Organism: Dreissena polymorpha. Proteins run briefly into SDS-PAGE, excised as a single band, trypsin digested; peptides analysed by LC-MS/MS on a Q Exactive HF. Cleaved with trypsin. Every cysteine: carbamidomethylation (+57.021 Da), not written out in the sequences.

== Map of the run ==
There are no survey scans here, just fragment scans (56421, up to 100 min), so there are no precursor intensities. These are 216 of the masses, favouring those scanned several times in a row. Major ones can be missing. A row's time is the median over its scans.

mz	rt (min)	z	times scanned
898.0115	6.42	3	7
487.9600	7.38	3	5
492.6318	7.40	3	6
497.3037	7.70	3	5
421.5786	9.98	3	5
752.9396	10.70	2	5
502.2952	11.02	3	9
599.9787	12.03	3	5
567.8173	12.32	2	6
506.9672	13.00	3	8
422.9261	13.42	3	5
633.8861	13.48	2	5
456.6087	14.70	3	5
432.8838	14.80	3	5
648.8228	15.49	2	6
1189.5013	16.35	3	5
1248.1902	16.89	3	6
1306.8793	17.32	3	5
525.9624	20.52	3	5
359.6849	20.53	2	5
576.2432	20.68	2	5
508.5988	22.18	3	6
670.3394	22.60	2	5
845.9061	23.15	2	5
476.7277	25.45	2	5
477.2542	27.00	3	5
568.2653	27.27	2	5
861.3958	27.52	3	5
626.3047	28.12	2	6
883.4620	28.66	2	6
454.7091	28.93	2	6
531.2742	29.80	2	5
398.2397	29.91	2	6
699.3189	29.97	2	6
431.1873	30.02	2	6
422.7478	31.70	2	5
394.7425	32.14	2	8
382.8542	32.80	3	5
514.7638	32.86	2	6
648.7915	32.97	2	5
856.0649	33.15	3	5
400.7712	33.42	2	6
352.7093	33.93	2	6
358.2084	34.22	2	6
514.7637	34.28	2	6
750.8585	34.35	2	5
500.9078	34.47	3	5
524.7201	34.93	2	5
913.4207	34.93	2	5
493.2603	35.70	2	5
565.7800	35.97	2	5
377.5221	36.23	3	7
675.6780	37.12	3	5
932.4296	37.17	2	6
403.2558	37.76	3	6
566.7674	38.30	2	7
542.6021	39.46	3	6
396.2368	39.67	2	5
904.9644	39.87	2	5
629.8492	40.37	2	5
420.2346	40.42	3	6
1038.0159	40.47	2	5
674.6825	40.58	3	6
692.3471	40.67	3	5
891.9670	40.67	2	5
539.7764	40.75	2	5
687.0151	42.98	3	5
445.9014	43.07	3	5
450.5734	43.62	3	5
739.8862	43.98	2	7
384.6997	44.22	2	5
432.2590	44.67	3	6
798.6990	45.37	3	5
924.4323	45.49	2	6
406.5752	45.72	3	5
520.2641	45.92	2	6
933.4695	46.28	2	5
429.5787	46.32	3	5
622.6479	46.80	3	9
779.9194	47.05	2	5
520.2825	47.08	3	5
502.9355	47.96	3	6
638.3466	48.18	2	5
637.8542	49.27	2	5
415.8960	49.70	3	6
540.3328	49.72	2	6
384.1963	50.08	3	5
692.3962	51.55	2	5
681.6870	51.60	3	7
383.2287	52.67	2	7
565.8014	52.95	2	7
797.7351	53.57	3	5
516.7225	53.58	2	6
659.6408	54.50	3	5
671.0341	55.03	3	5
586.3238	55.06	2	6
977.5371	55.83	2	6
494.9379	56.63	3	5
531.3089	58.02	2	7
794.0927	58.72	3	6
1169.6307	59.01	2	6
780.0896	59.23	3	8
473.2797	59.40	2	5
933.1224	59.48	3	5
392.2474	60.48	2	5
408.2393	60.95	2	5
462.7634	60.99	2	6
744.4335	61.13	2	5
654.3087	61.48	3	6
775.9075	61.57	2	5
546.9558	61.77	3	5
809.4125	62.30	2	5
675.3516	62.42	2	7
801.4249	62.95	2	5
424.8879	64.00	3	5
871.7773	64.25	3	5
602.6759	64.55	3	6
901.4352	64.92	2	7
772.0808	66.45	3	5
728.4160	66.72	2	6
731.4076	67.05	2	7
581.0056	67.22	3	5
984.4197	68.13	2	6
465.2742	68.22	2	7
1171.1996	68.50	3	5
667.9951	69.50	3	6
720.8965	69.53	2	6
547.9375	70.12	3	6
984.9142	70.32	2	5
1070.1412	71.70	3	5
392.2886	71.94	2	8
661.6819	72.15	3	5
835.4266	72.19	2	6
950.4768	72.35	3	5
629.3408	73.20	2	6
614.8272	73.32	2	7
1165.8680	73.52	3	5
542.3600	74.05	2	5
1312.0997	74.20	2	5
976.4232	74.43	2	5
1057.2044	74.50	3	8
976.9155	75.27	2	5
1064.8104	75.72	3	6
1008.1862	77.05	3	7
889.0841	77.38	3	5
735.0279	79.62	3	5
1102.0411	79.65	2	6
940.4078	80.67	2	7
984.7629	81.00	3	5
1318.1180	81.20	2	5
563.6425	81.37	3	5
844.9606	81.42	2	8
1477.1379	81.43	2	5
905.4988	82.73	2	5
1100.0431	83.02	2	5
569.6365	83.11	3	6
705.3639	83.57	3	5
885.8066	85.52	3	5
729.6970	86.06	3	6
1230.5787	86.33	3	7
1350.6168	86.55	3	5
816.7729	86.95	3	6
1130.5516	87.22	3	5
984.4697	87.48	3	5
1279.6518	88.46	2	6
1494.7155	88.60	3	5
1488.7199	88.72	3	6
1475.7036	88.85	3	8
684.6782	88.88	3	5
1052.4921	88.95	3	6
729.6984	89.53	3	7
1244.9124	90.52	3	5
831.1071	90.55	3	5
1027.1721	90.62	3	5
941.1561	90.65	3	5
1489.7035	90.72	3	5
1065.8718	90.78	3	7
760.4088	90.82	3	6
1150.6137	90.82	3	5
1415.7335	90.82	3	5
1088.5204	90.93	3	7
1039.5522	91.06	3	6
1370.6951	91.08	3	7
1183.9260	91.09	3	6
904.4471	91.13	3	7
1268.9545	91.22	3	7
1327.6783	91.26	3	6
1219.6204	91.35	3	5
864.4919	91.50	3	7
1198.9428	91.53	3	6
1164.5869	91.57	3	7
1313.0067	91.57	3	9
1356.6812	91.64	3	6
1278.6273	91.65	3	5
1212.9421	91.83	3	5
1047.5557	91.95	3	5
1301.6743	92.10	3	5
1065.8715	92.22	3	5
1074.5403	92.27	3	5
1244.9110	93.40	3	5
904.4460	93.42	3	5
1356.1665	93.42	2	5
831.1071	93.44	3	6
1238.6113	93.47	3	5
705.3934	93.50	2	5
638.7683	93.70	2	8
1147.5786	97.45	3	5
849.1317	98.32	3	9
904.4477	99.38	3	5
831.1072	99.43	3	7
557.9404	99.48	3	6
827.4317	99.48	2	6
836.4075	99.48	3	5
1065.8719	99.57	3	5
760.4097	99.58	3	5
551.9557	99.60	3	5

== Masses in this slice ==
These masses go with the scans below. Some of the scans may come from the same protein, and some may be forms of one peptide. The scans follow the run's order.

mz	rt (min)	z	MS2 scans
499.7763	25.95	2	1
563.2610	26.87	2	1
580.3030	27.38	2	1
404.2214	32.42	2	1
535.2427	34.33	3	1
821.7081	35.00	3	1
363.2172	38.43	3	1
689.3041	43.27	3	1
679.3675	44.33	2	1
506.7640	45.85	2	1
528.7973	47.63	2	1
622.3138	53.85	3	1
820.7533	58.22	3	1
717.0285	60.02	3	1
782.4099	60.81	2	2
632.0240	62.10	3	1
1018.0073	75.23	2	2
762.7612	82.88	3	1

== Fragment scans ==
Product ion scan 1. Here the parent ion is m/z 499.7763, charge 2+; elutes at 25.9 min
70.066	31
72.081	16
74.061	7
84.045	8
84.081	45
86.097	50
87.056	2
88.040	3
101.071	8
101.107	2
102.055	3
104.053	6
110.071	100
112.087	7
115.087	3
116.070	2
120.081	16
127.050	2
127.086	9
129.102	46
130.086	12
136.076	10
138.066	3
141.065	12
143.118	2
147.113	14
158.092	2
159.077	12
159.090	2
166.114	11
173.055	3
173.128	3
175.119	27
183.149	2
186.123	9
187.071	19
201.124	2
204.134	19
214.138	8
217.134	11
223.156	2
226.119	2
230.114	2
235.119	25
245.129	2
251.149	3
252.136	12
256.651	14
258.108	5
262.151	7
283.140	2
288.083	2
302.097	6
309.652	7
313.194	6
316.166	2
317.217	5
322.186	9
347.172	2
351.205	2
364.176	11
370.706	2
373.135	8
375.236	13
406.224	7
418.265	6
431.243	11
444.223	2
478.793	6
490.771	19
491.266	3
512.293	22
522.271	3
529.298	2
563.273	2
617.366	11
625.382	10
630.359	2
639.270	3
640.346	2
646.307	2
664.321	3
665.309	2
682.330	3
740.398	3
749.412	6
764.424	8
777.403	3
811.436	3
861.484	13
Fragment assignments: imm. P at 70.07 | imm. T at 74.06 | imm. Q-NH3 at 84.05 | imm. K-NH3 at 84.08 | imm. L/I at 86.10 | imm. Q at 101.07 | imm. K at 101.11 | imm. H at 110.07 | imm. F at 120.08 | y1-H2O at 129.10 | y1-NH3 at 130.09 | y1 at 147.11 | y2-H2O at 186.12 | y4-NH3^2+ at 201.12 | y2 at 204.13 | internal PF-CO at 217.13 | internal QT at 230.11 | b2 at 235.12 | internal PF at 245.13 | internal PFA at 316.17 | y3 at 317.22 | internal FAQ at 347.17 | b3-H2O at 364.18 | y4 at 418.27 | y8^2+ at 431.24 | internal PFAQ at 444.22 | precursor-H2O^2+ at 490.77 | precursor-NH3^2+ at 491.27 | y5-NH3 at 529.30 | b5-H2O at 563.27 | y6 at 617.37 | b6-H2O at 664.32 | b6-NH3 at 665.31 | b6 at 682.33 | y7 at 764.42 | b7-H2O at 777.40 | y8 at 861.48
Candidates:
* HPFAQTLGK: 0.99
From: NADH-ubiquinone oxidoreductase 75 kDa subunit, mitochondrial (DPMN_161257, A0A9D4IPI0)
Likely co-fragmented peptide: ADADIHLSR [z=2] - y1 at 175.12 | b2 at 187.07 | b3 at 258.11 | y2 at 262.15 | b4 at 373.14 | y3 at 375.24 | y4 at 512.29 | y6 at 740.40 | y7 at 811.44

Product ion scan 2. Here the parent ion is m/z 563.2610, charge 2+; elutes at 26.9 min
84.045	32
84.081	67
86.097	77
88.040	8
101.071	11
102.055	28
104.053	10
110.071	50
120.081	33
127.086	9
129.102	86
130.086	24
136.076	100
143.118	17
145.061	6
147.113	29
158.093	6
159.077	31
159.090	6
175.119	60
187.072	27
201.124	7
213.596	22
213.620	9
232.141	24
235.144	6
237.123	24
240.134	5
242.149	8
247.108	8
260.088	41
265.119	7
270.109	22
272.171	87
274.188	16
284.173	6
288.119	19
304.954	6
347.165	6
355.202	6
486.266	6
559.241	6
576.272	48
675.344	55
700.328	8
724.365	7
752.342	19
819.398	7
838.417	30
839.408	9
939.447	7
Fragment assignments: imm. E-H2O at 84.05 | a1 at 88.04 | imm. E at 102.06 | imm. Y at 136.08 | y1-NH3 at 158.09 | a2 at 159.08 | y1 at 175.12 | b2 at 187.07 | y2 at 232.14 | b3-H2O at 270.11 | b3 at 288.12 | y5-NH3 at 559.24 | y5 at 576.27 | y6 at 675.34 | y7 at 838.42 | y8 at 939.45
Candidates:
* DATYVNTEGR: 0.99
From: NADH-ubiquinone oxidoreductase 75 kDa subunit, mitochondrial (DPMN_161257, A0A9D4IPI0)

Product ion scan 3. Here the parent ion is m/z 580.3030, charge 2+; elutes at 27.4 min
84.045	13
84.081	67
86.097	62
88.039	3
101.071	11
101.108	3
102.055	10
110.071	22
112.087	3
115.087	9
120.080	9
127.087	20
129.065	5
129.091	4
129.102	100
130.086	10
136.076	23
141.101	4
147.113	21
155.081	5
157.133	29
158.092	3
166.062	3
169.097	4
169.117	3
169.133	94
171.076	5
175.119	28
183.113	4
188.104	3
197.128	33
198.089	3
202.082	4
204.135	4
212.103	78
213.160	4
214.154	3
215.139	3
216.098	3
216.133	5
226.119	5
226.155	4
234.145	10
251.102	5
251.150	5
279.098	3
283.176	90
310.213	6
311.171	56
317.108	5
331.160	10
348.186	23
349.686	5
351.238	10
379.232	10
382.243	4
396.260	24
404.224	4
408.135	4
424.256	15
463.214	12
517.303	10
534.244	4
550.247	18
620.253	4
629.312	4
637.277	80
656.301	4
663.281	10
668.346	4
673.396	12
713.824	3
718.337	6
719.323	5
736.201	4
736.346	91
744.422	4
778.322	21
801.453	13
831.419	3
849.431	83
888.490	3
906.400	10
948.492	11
Fragment assignments: imm. K-NH3 at 84.08 | imm. L/I at 86.10 | imm. D at 88.04 | imm. K at 101.11 | internal GP-CO at 127.09 | y1-H2O at 129.10 | y1-NH3 at 130.09 | y1 at 147.11 | internal GP at 155.08 | internal PV-CO at 169.13 | internal PV at 197.13 | internal NS at 202.08 | b3 at 212.10 | internal VI at 213.16 | y2-H2O at 216.13 | y2 at 234.15 | a4 at 283.18 | internal PVI at 310.21 | b4 at 311.17 | internal SDN at 317.11 | y3-NH3 at 331.16 | y3 at 348.19 | a5 at 396.26 | b5 at 424.26 | y4 at 463.21 | y5 at 550.25 | y6-NH3 at 620.25 | y6 at 637.28 | y7-H2O at 718.34 | y7-NH3 at 719.32 | y7 at 736.35 | y8-H2O at 831.42 | y8 at 849.43 | y9 at 948.49
Candidates:
* GGPVIVSSDNSK: 0.99
From: Ig-like domain-containing protein (DPMN_056128, A0A9D4CT25)

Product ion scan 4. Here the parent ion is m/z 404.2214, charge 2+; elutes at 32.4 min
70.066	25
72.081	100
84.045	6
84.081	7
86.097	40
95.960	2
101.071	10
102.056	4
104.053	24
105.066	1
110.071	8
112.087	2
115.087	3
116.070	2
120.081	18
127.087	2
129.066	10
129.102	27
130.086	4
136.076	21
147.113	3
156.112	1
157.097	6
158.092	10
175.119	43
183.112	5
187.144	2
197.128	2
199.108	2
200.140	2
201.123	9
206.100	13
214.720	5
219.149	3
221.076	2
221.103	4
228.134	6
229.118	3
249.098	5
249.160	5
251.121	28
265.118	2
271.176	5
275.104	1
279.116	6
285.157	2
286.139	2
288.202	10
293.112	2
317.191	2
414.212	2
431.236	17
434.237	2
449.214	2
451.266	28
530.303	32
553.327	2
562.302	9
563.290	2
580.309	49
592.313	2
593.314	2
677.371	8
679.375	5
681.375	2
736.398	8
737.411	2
Fragment assignments: imm. V at 72.08 | imm. E-H2O at 84.05 | imm. L/I at 86.10 | a2 at 101.07 | imm. E at 102.06 | imm. R-NH3 at 112.09 | b2 at 129.07 | internal GV-CO at 129.10 | imm. Y at 136.08 | internal GV at 157.10 | y1-NH3 at 158.09 | y1 at 175.12 | a3 at 200.14 | internal VE-CO at 201.12 | b3 at 228.13 | internal VE at 229.12 | internal EY-CO at 265.12 | y2-NH3 at 271.18 | internal EY-H2O at 275.10 | internal GVE at 286.14 | y2 at 288.20 | internal EY at 293.11 | y3-NH3 at 434.24 | y3 at 451.27 | y4-H2O at 562.30 | y4 at 580.31 | y5 at 679.38 | y6 at 736.40
Candidates:
* AGVEYIR: 0.99
From: NADH-ubiquinone oxidoreductase 75 kDa subunit, mitochondrial (DPMN_161257, A0A9D4IPI0)

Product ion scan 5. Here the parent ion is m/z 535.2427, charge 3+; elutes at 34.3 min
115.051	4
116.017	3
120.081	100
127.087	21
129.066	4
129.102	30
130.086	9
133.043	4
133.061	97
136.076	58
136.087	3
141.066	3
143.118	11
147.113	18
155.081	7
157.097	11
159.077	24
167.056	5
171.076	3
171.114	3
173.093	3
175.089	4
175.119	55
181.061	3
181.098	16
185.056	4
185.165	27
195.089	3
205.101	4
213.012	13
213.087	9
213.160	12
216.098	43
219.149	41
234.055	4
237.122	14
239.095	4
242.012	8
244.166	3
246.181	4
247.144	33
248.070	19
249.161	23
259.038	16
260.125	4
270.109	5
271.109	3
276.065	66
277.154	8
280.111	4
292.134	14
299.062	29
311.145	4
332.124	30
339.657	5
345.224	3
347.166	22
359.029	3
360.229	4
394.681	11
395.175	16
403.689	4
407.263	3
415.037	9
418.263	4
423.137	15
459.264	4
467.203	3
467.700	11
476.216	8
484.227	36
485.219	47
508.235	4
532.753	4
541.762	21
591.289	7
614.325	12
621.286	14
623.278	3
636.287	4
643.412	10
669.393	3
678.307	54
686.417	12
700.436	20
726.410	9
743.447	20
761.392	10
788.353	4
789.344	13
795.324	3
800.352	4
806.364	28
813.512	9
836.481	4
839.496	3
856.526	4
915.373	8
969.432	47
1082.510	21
Fragment assignments: imm. F at 120.08 | imm. C(cam) at 133.04 | imm. Y at 136.08 | y1 at 175.12 | internal VI-CO at 185.17 | internal GH at 195.09 | internal VI at 213.16 | internal FV-CO at 219.15 | internal FV at 247.14 | a2 at 248.07 | internal IY-CO at 249.16 | b2 at 276.07 | internal IY at 277.15 | y5^2+ at 311.15 | y6^2+ at 339.66 | y3 at 347.17 | internal FVI at 360.23 | y7-H2O^2+ at 394.68 | y7-NH3^2+ at 395.18 | y7^2+ at 403.69 | b3 at 423.14 | y4-NH3 at 467.20 | y8-H2O^2+ at 476.22 | y4 at 484.23 | y8^2+ at 485.22 | y9-H2O^2+ at 532.75 | y9^2+ at 541.76 | y10^2+ at 591.29 | y5 at 621.29 | y6 at 678.31 | y7-H2O at 788.35 | y7-NH3 at 789.34 | y7 at 806.36 | y8 at 969.43 | y9 at 1082.51
Candidates:
* DCFVIYQGHHGDR: 0.99
From: NADH-ubiquinone oxidoreductase 75 kDa subunit, mitochondrial (DPMN_161257, A0A9D4IPI0)

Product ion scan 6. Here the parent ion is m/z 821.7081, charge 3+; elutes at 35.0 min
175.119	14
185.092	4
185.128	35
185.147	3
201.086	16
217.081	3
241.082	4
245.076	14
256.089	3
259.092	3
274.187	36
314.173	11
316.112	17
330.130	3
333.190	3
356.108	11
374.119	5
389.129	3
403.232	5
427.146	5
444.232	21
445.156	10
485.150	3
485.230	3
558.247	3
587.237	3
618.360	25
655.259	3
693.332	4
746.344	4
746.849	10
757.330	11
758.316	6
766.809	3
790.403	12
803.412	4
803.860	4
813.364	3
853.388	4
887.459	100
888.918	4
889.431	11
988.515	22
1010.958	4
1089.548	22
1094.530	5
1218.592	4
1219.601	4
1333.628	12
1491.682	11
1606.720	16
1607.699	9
Fragment assignments: y1 at 175.12 | b2 at 185.13 | internal AE at 201.09 | internal TD at 217.08 | internal EE-H2O at 241.08 | internal ED at 245.08 | internal EE at 259.09 | y2 at 274.19 | b3 at 314.17 | internal DEA at 316.11 | internal AEE at 330.13 | internal EED-H2O at 356.11 | internal EED at 374.12 | internal DGTD at 389.13 | y3 at 403.23 | y8^2+ at 444.23 | internal AEED at 445.16 | b5 at 558.25 | y5 at 618.36 | y14^2+ at 746.34 | b7 at 758.32 | y7 at 790.40 | y15^2+ at 803.86 | y16^2+ at 853.39 | y8 at 887.46 | y17^2+ at 888.92 | y9 at 988.52 | y19^2+ at 1010.96 | y10 at 1089.55 | y11 at 1218.59 | y11 13C at 1219.60 | y12 at 1333.63 | y14 at 1491.68 | y15 at 1606.72
Candidates:
* LAEEDEAVDGTDETTPGDSKEVR: 0.99
From: Ig-like domain-containing protein (DPMN_056128, A0A9D4CT25)

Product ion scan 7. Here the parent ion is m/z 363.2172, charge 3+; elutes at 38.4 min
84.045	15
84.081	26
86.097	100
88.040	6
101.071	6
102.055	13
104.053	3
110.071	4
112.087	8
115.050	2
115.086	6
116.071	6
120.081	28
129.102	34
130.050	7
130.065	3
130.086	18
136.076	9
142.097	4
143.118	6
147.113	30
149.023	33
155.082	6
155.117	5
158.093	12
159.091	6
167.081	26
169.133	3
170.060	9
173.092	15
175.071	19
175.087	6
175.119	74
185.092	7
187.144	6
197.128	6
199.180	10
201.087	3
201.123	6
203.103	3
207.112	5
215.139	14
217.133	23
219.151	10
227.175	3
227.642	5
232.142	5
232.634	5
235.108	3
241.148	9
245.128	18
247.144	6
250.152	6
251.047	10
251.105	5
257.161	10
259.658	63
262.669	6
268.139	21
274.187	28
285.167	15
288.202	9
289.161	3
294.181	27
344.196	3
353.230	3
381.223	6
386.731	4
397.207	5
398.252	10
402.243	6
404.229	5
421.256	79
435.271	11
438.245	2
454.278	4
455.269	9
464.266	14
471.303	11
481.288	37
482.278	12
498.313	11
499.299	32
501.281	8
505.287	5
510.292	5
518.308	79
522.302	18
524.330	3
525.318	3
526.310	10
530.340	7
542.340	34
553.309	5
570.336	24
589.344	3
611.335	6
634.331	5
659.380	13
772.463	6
Fragment assignments: imm. Q-NH3 at 84.05 | imm. L/I at 86.10 | a1 at 101.07 | imm. R-NH3 at 112.09 | imm. F at 120.08 | internal TA-H2O at 155.08 | y1-NH3 at 158.09 | internal TA at 173.09 | y1 at 175.12 | internal LT-CO at 187.14 | internal LT-H2O at 197.13 | internal LT at 215.14 | internal PF-CO at 217.13 | internal FV-CO at 219.15 | b4-H2O^2+ at 241.15 | internal PF at 245.13 | internal FV at 247.14 | b4^2+ at 250.15 | y2-NH3 at 257.16 | y4^2+ at 259.66 | b2-NH3 at 268.14 | y2 at 274.19 | b2 at 285.17 | internal PFV at 344.20 | b3-NH3 at 381.22 | b3 at 398.25 | y7^2+ at 402.24 | y3-NH3 at 404.23 | y3 at 421.26 | a4 at 471.30 | b4-H2O at 481.29 | b4 at 499.30 | y4-NH3 at 501.28 | y4 at 518.31 | a5 at 542.34 | b5-NH3 at 553.31 | b5 at 570.34 | y5 at 589.34
Candidates:
* QRLTAPFVR: 0.99
From: NADH-ubiquinone oxidoreductase 75 kDa subunit, mitochondrial (DPMN_161257, A0A9D4IPI0)

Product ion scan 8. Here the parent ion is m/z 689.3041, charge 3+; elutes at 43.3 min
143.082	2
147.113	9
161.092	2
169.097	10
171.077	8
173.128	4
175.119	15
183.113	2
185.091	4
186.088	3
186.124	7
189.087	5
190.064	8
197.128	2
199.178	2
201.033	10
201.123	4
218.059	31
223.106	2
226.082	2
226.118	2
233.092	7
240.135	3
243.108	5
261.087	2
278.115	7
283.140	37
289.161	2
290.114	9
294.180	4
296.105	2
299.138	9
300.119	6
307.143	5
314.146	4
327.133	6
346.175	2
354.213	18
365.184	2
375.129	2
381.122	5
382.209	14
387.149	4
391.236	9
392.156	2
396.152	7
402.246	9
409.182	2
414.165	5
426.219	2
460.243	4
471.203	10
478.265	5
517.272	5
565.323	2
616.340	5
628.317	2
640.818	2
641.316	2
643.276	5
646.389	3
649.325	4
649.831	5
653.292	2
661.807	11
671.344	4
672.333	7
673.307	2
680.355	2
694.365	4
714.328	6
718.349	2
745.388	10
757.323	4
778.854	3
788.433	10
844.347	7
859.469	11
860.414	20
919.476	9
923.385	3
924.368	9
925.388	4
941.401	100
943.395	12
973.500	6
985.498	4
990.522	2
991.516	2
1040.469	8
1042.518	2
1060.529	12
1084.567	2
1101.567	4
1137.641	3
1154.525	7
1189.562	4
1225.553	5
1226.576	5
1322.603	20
Fragment assignments: y1 at 175.12 | a2 at 190.06 | b2 at 218.06 | internal PAN at 283.14 | y2 at 289.16 | internal PSN at 299.14 | b3 at 381.12 | internal PANV at 382.21 | y7-NH3^2+ at 414.17 | y3 at 426.22 | y8^2+ at 471.20 | y5 at 643.28 | y12-NH3^2+ at 653.29 | y12^2+ at 661.81 | y13^2+ at 718.35 | y6 at 757.32 | y7 at 844.35 | y8-H2O at 923.39 | y8-NH3 at 924.37 | y8 at 941.40 | y9 at 1040.47 | y10 at 1154.53 | y11 at 1225.55 | y12 at 1322.60
Candidates:
* GCYYSLPANVPSNGCHNR: 0.99
From: Uncharacterized protein (DPMN_123141, A0A9D4JV35)
Likely co-fragmented peptide: YNNQAVPNSPFK [z=2] - y1 at 147.11 | b2 at 278.12 | y2 at 294.18 | y3 at 391.24 | b3 at 392.16 | y4 at 478.27 | y7 at 788.43 | y8 at 859.47 | y10 at 1101.57

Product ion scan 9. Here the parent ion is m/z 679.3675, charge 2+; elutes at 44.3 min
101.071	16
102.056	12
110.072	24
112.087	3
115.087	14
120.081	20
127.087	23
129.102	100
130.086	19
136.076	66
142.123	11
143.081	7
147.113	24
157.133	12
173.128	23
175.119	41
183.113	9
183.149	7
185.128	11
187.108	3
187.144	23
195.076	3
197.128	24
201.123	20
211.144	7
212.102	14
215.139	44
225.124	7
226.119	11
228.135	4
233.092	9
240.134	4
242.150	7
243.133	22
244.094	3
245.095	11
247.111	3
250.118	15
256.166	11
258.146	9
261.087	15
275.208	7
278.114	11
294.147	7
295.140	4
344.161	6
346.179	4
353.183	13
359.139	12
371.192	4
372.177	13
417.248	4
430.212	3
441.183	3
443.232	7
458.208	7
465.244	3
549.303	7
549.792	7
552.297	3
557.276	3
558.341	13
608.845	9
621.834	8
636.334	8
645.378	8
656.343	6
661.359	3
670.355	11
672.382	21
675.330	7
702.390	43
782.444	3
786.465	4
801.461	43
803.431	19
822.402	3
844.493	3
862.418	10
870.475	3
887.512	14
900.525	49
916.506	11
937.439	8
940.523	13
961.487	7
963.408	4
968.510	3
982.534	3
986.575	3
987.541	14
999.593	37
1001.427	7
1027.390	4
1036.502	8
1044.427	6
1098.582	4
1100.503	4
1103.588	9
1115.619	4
Fragment assignments: imm. Q at 101.07 | imm. R-NH3 at 112.09 | y1 at 175.12 | b2-NH3 at 195.08 | b2 at 212.10 | internal VVG at 256.17 | b3-CH4SO at 295.14 | internal M(+15.99)VV at 346.18 | b3 at 359.14 | a4 at 430.21 | b4-NH3 at 441.18 | internal PM(+15.99)VV at 443.23 | b4 at 458.21 | b5 at 557.28 | y5 at 558.34 | y6 at 645.38 | b6 at 656.34 | precursor-H2O^2+ at 670.36 | y7 at 702.39 | y8 at 801.46 | y9 at 900.53 | y10 at 999.59
Candidates:
* NPM(+15.99)VVVGSAALQR: 0.99
From: NADH-ubiquinone oxidoreductase 75 kDa subunit, mitochondrial (DPMN_161257, A0A9D4IPI0)

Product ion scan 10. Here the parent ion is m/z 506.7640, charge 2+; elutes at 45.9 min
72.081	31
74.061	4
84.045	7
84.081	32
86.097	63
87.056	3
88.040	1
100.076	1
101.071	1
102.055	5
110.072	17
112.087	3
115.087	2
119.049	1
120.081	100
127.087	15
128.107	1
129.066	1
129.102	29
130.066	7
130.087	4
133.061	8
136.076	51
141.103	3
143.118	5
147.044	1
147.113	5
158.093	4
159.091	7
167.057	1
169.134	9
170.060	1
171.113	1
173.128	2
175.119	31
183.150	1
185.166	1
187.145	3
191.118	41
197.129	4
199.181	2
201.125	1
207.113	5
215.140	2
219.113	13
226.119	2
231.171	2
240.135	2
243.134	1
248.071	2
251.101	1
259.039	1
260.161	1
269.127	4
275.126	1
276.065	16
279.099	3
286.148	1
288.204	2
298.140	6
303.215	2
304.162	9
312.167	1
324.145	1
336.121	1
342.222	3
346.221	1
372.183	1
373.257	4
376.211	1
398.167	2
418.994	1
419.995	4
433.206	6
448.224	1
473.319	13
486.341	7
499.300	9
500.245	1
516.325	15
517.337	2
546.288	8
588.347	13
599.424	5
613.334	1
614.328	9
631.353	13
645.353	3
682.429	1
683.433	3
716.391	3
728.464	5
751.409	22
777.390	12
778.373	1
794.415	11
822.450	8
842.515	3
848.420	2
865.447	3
Fragment assignments: imm. L/I at 86.10 | imm. D at 88.04 | imm. R-NH3 at 112.09 | imm. F at 120.08 | imm. Y at 136.08 | internal GL-CO at 143.12 | y1-NH3 at 158.09 | internal GL at 171.11 | y1 at 175.12 | a2 at 191.12 | b2 at 219.11 | internal YD-CO at 251.10 | internal YD at 279.10 | internal YDG at 336.12 | y2 at 346.22 | y4-NH3 at 499.30 | y4 at 516.33 | y5-NH3 at 614.33 | y5 at 631.35 | y6-NH3 at 777.39 | y6 at 794.42 | y7-NH3 at 848.42 | y7 at 865.45
Candidates:
* FAYDGLK(+43.01)R: 0.90
From: NADH-ubiquinone oxidoreductase 75 kDa subunit, mitochondrial (DPMN_161257, A0A9D4IPI0)

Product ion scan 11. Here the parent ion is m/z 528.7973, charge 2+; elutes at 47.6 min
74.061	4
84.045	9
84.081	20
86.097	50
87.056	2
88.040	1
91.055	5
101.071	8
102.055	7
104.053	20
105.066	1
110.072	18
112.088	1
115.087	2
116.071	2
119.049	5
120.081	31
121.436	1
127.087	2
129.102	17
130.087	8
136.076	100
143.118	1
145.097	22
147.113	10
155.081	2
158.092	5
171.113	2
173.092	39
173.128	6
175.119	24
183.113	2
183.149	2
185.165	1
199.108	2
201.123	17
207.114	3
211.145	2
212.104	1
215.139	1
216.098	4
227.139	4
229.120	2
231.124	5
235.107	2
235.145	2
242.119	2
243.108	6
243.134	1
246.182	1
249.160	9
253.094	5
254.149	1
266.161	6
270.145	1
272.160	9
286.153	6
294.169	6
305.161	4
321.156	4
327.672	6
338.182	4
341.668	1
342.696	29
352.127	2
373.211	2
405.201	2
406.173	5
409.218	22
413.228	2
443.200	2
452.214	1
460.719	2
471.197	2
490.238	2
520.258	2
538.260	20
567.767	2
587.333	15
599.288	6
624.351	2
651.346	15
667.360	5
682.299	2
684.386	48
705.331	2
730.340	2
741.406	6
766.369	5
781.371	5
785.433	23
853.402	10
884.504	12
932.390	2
Fragment assignments: a1 at 74.06 | imm. L/I at 86.10 | imm. M at 104.05 | imm. R-NH3 at 112.09 | a2 at 145.10 | b2-H2O at 155.08 | y1-NH3 at 158.09 | b2 at 173.09 | y1 at 175.12 | b3-H2O at 254.15 | b3 at 272.16 | y5^2+ at 294.17 | y6^2+ at 342.70 | b4 at 373.21 | y5 at 587.33 | y6-NH3 at 667.36 | y6 at 684.39 | y7 at 785.43 | y8 at 884.50
Candidates:
* TAVTPPMLAR: 0.99
From: NADH-ubiquinone oxidoreductase 75 kDa subunit, mitochondrial (DPMN_161257, A0A9D4IPI0)
Likely co-fragmented peptide: KHDAFMSDLEAYR [z=3] - b2 at 266.16 | y2 at 338.18 | y3 at 409.22 | y4 at 538.26 | y5 at 651.35 | y6 at 766.37 | y7 at 853.40 | b8 at 932.39

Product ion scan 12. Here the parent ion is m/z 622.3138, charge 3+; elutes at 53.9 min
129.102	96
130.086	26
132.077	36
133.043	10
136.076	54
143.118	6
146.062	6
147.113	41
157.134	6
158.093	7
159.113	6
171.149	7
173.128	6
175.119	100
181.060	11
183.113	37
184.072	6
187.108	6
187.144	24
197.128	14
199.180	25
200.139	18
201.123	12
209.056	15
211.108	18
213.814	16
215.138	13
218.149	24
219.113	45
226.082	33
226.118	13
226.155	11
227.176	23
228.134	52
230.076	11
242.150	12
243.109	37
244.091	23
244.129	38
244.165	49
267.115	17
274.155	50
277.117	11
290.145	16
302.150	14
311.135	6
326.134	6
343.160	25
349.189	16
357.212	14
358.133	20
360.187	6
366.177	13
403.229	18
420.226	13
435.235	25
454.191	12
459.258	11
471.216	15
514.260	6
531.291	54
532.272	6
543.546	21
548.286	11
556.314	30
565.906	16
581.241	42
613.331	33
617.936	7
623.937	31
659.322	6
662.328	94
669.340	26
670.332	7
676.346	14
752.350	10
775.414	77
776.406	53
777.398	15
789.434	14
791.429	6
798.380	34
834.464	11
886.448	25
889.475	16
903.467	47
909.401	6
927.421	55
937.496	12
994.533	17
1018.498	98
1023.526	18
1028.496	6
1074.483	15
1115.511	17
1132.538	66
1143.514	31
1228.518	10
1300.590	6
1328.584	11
Fragment assignments: y1-H2O at 129.10 | y1-NH3 at 130.09 | y1 at 147.11 | y2-H2O at 200.14 | y2-NH3 at 201.12 | y2 at 218.15 | b2-NH3 at 226.08 | b2 at 243.11 | y3 at 349.19 | y4 at 420.23 | y5 at 548.29 | b11^2+ at 659.32 | y6 at 676.35 | y7 at 789.43 | y9 at 1023.53
Candidates:
* NQINEDKSFLQQAMAK: 0.90
From: Uncharacterized protein (DPMN_123141, A0A9D4JV35)

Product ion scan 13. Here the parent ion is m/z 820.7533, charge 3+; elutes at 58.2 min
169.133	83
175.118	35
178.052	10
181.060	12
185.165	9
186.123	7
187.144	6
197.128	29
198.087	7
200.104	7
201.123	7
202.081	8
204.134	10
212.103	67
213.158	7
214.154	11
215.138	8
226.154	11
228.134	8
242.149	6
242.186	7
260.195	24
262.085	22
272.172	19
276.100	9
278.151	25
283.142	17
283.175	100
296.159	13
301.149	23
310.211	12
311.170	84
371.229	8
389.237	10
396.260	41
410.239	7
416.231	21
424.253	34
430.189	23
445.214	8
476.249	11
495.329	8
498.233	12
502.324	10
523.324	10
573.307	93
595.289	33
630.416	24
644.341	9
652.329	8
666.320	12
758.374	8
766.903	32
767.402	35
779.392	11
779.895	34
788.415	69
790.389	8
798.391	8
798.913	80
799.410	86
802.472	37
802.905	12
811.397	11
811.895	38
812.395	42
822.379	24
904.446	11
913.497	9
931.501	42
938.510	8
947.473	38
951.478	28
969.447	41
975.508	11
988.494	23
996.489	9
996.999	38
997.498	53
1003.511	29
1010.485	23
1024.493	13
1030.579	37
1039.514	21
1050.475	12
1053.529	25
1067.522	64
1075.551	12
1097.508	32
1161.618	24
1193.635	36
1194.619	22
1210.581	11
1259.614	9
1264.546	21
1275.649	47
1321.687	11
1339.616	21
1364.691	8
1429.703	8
Fragment assignments: none made
Candidates: unassigned

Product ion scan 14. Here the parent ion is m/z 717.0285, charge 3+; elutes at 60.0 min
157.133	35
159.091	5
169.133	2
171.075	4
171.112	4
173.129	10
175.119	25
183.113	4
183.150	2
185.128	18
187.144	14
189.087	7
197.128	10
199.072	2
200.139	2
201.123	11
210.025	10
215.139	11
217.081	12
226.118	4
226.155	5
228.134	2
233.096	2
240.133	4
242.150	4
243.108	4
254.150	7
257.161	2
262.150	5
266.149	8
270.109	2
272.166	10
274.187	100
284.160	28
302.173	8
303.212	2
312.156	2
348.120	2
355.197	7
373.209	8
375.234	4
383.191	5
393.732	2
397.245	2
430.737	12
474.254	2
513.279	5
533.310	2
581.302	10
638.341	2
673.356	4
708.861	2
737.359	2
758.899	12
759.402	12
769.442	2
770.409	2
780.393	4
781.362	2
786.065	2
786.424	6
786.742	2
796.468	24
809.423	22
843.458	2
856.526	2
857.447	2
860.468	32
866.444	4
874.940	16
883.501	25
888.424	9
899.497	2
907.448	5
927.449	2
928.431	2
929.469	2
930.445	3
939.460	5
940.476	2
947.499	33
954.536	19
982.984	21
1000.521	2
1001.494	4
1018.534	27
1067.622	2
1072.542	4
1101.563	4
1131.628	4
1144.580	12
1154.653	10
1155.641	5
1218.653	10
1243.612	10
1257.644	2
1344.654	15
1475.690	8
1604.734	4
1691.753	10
Fragment assignments: a2 at 157.13 | y1 at 175.12 | b2 at 185.13 | internal GNA at 243.11 | b3-H2O at 254.15 | y2-NH3 at 257.16 | y2 at 274.19 | internal SEM at 348.12 | b4-H2O at 383.19 | y6^2+ at 393.73 | internal DRIQ at 513.28 | y9^2+ at 581.30 | y13^2+ at 758.90 | y13^2+ 13C at 759.40 | y14^2+ at 809.42 | y15^2+ at 874.94 | y16^2+ at 939.46 | y17^2+ at 982.98 | y9-NH3 at 1144.58
Candidates:
* ALSEMTGNALPYDRIQDVR: 0.99
From: NADH-ubiquinone oxidoreductase 75 kDa subunit, mitochondrial (DPMN_161257, A0A9D4IPI0)

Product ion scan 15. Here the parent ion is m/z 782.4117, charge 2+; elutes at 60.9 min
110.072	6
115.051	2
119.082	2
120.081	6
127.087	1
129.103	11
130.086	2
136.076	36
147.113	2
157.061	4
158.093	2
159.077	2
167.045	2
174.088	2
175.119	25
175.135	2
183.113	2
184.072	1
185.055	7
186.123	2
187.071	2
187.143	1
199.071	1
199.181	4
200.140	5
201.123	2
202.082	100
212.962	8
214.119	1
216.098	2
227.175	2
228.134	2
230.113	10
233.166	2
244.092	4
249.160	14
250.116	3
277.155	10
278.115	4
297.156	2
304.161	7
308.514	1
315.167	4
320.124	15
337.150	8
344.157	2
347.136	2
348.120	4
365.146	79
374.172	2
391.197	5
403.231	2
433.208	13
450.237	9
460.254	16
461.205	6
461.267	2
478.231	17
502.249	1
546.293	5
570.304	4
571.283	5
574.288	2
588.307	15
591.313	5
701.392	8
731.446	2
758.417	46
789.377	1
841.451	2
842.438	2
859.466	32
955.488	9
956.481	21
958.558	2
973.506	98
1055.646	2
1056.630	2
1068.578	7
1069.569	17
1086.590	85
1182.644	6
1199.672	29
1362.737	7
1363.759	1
Fragment assignments: imm. Y at 136.08 | y1-NH3 at 158.09 | internal TG at 159.08 | a2 at 174.09 | y1 at 175.12 | b2-H2O at 184.07 | b2-NH3 at 185.06 | internal LL-CO at 199.18 | internal LN-CO at 200.14 | b2 at 202.08 | internal NT at 216.10 | internal LL at 227.18 | internal LN at 228.13 | internal YL-CO at 249.16 | internal NY-CO at 250.12 | internal YL at 277.16 | internal NY at 278.12 | y2 at 304.16 | a3 at 337.15 | b3-H2O at 347.14 | b3-NH3 at 348.12 | b3 at 365.15 | internal NYL at 391.20 | y3 at 403.23 | a4 at 450.24 | y4 at 460.25 | b4-NH3 at 461.21 | b4 at 478.23 | y5-H2O at 570.30 | y5-NH3 at 571.28 | b5-NH3 at 574.29 | y5 at 588.31 | b5 at 591.31 | y6 at 701.39 | y7 at 758.42 | b7-NH3 at 789.38 | y8-H2O at 841.45 | y8-NH3 at 842.44 | y8 at 859.47 | y9-H2O at 955.49 | y9-NH3 at 956.48 | y9 at 973.51 | y10-H2O at 1068.58 | y10-NH3 at 1069.57 | y10 at 1086.59 | y11-NH3 at 1182.64 | y11 at 1199.67 | y12 at 1362.74
Candidates:
* SNYLLNTGIQGVER: 0.99
From: NADH-ubiquinone oxidoreductase 75 kDa subunit, mitochondrial (DPMN_161257, A0A9D4IPI0)

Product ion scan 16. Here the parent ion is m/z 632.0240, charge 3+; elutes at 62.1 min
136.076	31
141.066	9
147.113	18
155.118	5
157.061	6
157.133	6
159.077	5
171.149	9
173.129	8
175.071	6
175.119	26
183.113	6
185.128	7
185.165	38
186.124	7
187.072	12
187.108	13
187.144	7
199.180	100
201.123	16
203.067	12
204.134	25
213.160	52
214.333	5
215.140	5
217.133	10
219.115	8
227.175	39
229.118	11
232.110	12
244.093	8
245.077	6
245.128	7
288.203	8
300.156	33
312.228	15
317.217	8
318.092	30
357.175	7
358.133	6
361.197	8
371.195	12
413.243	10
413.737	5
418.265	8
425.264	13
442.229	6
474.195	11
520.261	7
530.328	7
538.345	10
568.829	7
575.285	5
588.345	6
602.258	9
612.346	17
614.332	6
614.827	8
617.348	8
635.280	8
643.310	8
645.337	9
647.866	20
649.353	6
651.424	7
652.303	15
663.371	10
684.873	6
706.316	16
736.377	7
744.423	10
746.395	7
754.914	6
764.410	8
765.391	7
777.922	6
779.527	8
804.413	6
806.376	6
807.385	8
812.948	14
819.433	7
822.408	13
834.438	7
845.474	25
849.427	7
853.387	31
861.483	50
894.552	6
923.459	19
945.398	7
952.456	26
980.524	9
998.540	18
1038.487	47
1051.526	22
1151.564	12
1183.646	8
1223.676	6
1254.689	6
Compared with scan 1, the neutral mass is about 895.51 Da heavier. The peaks in common include that scan's y1, y2, y3, y4 and y8.
Fragment assignments: y1 at 147.11 | y2-H2O at 186.12 | y2-NH3 at 187.11 | a2 at 199.18 | y4-NH3^2+ at 201.12 | y2 at 204.13 | b2 at 227.18 | internal LAD at 300.16 | y3 at 317.22 | internal ADIA at 371.20 | b4 at 413.24 | y4 at 418.27 | y12^2+ at 649.35 | y13^2+ at 684.87 | y8 at 861.48 | y9-H2O at 980.52 | y9 at 998.54
Candidates:
* ILADIAAGK(+43.01)HPFAQTLGK: 0.80
From: NADH-ubiquinone oxidoreductase 75 kDa subunit, mitochondrial (DPMN_161257, A0A9D4IPI0), if the peptide is right

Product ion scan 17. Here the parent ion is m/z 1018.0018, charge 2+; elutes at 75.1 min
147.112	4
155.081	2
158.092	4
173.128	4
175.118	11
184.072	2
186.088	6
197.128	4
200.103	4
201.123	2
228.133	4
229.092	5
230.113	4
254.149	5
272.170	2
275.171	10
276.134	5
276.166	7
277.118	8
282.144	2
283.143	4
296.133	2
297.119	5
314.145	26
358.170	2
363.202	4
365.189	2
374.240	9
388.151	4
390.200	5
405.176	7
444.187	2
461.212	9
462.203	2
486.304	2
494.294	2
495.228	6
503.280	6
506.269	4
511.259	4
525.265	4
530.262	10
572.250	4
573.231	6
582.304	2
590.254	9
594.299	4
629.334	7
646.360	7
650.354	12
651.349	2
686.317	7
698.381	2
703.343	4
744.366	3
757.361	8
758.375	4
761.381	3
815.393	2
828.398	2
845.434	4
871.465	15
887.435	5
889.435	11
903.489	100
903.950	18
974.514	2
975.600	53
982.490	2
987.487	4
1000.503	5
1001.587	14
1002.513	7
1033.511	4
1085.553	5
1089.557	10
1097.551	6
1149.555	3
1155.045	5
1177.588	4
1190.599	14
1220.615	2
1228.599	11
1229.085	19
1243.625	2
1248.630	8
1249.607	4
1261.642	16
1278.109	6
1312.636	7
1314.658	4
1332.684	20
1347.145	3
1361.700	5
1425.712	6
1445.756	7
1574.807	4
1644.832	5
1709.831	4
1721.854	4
Fragment assignments: y1-NH3 at 158.09 | y1 at 175.12 | b2 at 229.09 | y2 at 276.17 | y6-NH3 at 629.33 | y6 at 646.36 | y7-NH3 at 744.37 | y7 at 761.38 | y8-NH3 at 815.39 | y9 at 889.44 | y10 at 1002.51 | y11-CH4SO at 1085.55 | y11 at 1149.56 | y12 at 1312.64 | y13-CH4SO at 1361.70 | y13 at 1425.71
Candidates:
* NNPPSVLYM(+15.99)LGADEGALTR at M+1: 0.90
From: NADH-ubiquinone oxidoreductase 75 kDa subunit, mitochondrial (DPMN_161257, A0A9D4IPI0)

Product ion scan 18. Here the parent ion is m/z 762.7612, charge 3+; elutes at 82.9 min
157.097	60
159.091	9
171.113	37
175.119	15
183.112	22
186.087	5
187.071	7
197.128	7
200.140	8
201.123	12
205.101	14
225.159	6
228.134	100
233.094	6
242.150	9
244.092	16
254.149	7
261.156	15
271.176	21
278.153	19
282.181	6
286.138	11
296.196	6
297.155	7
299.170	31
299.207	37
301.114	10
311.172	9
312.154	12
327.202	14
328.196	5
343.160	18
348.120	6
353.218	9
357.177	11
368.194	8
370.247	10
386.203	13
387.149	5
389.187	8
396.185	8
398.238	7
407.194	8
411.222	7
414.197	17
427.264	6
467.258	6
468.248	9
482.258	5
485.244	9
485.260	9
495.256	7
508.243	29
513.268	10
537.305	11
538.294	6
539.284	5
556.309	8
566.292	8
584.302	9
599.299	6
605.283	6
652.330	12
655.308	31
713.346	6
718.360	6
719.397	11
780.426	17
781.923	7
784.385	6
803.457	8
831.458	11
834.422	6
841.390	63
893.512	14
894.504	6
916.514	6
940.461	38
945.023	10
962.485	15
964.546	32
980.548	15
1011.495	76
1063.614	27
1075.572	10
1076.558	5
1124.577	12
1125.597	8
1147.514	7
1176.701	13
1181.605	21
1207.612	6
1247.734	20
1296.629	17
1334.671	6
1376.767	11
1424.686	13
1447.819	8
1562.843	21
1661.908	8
Fragment assignments: b2 at 171.11 | internal AGG at 186.09 | a3 at 200.14 | b3 at 228.13 | y2 at 261.16 | internal VDA at 286.14 | internal AGVA at 299.17 | a4 at 299.21 | b4 at 327.20 | a5 at 370.25 | internal DAEA at 387.15 | b5 at 398.24 | y4 at 537.31 | y5 at 652.33 | y6 at 780.43 | y14^2+ at 781.92 | y15^2+ at 831.46 | y7 at 893.51 | y17^2+ at 916.51 | y18^2+ at 945.02 | y8 at 964.55 | y19^2+ at 980.55 | y9 at 1063.61 | y10 at 1176.70 | y11 at 1247.73 | y12 at 1376.77 | y13 at 1447.82 | y14 at 1562.84 | y15 at 1661.91
Candidates:
* VAGVAGGLVDAEALVALKDYLNK: 0.99
From: NADH-ubiquinone oxidoreductase 75 kDa subunit, mitochondrial (DPMN_161257, A0A9D4IPI0)
Likely co-fragmented peptide: VGADGLAVWFTEMK [z=2] - b2 at 157.10 | y2 at 278.15 | b4 at 343.16 | y3 at 407.19 | y4 at 508.24 | b6 at 513.27 | b7 at 584.30 | y5 at 655.31 | y6 at 841.39 | y7 at 940.46 | y8 at 1011.50 | y9 at 1124.58 | y10 at 1181.61 | y11 at 1296.63 | y13 at 1424.69

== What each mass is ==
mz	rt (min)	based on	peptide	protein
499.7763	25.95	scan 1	HPFAQTLGK	NADH-ubiquinone oxidoreductase 75 kDa subunit, mitochondrial (A0A9D4IPI0)
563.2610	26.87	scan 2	DATYVNTEGR	NADH-ubiquinone oxidoreductase 75 kDa subunit, mitochondrial (A0A9D4IPI0)
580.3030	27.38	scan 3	GGPVIVSSDNSK	Ig-like domain-containing protein (A0A9D4CT25)
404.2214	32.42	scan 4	AGVEYIR	NADH-ubiquinone oxidoreductase 75 kDa subunit, mitochondrial (A0A9D4IPI0)
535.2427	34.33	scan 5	DCFVIYQGHHGDR	NADH-ubiquinone oxidoreductase 75 kDa subunit, mitochondrial (A0A9D4IPI0)
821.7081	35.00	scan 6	LAEEDEAVDGTDETTPGDSKEVR	Ig-like domain-containing protein (A0A9D4CT25)
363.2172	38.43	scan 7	QRLTAPFVR	NADH-ubiquinone oxidoreductase 75 kDa subunit, mitochondrial (A0A9D4IPI0)
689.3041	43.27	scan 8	GCYYSLPANVPSNGCHNR	Uncharacterized protein (A0A9D4JV35)
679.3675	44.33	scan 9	NPM(+15.99)VVVGSAALQR	NADH-ubiquinone oxidoreductase 75 kDa subunit, mitochondrial (A0A9D4IPI0)
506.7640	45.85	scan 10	FAYDGLK(+43.01)R	NADH-ubiquinone oxidoreductase 75 kDa subunit, mitochondrial (A0A9D4IPI0)
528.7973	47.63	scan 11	TAVTPPMLAR	NADH-ubiquinone oxidoreductase 75 kDa subunit, mitochondrial (A0A9D4IPI0)
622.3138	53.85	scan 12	NQINEDKSFLQQAMAK	Uncharacterized protein (A0A9D4JV35)
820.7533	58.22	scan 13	unknown	-
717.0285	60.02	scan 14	ALSEMTGNALPYDRIQDVR	NADH-ubiquinone oxidoreductase 75 kDa subunit, mitochondrial (A0A9D4IPI0)
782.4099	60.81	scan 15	SNYLLNTGIQGVER	NADH-ubiquinone oxidoreductase 75 kDa subunit, mitochondrial (A0A9D4IPI0)
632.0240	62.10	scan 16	ILADIAAGK(+43.01)HPFAQTLGK (uncertain)	NADH-ubiquinone oxidoreductase 75 kDa subunit, mitochondrial (A0A9D4IPI0), if the peptide is right
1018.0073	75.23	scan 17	NNPPSVLYM(+15.99)LGADEGALTR at M+1	NADH-ubiquinone oxidoreductase 75 kDa subunit, mitochondrial (A0A9D4IPI0)
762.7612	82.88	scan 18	VAGVAGGLVDAEALVALKDYLNK	NADH-ubiquinone oxidoreductase 75 kDa subunit, mitochondrial (A0A9D4IPI0)

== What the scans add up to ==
- Scans 1, 2, 4, 5, 7, 9, 10, 11, 14, 15, 17 and 18: 12 peptides of NADH-ubiquinone oxidoreductase 75 kDa subunit, mitochondrial (DPMN_161257, A0A9D4IPI0). These scans cover residues 296-312, 342-364, 387-400, 464-472, 475-487, 536-561, 567-579, 597-606, 612-621 and 629-647 of its 722 residues. Scan 16 may belong here too.
- Scans 3 and 6: 2 peptides of Ig-like domain-containing protein (DPMN_056128, A0A9D4CT25). These scans cover residues 150-161 and 280-302 of its 306 residues.
- Scans 8 and 12: 2 peptides of Uncharacterized protein (DPMN_123141, A0A9D4JV35). These scans cover residues 106-139 of its 189 residues.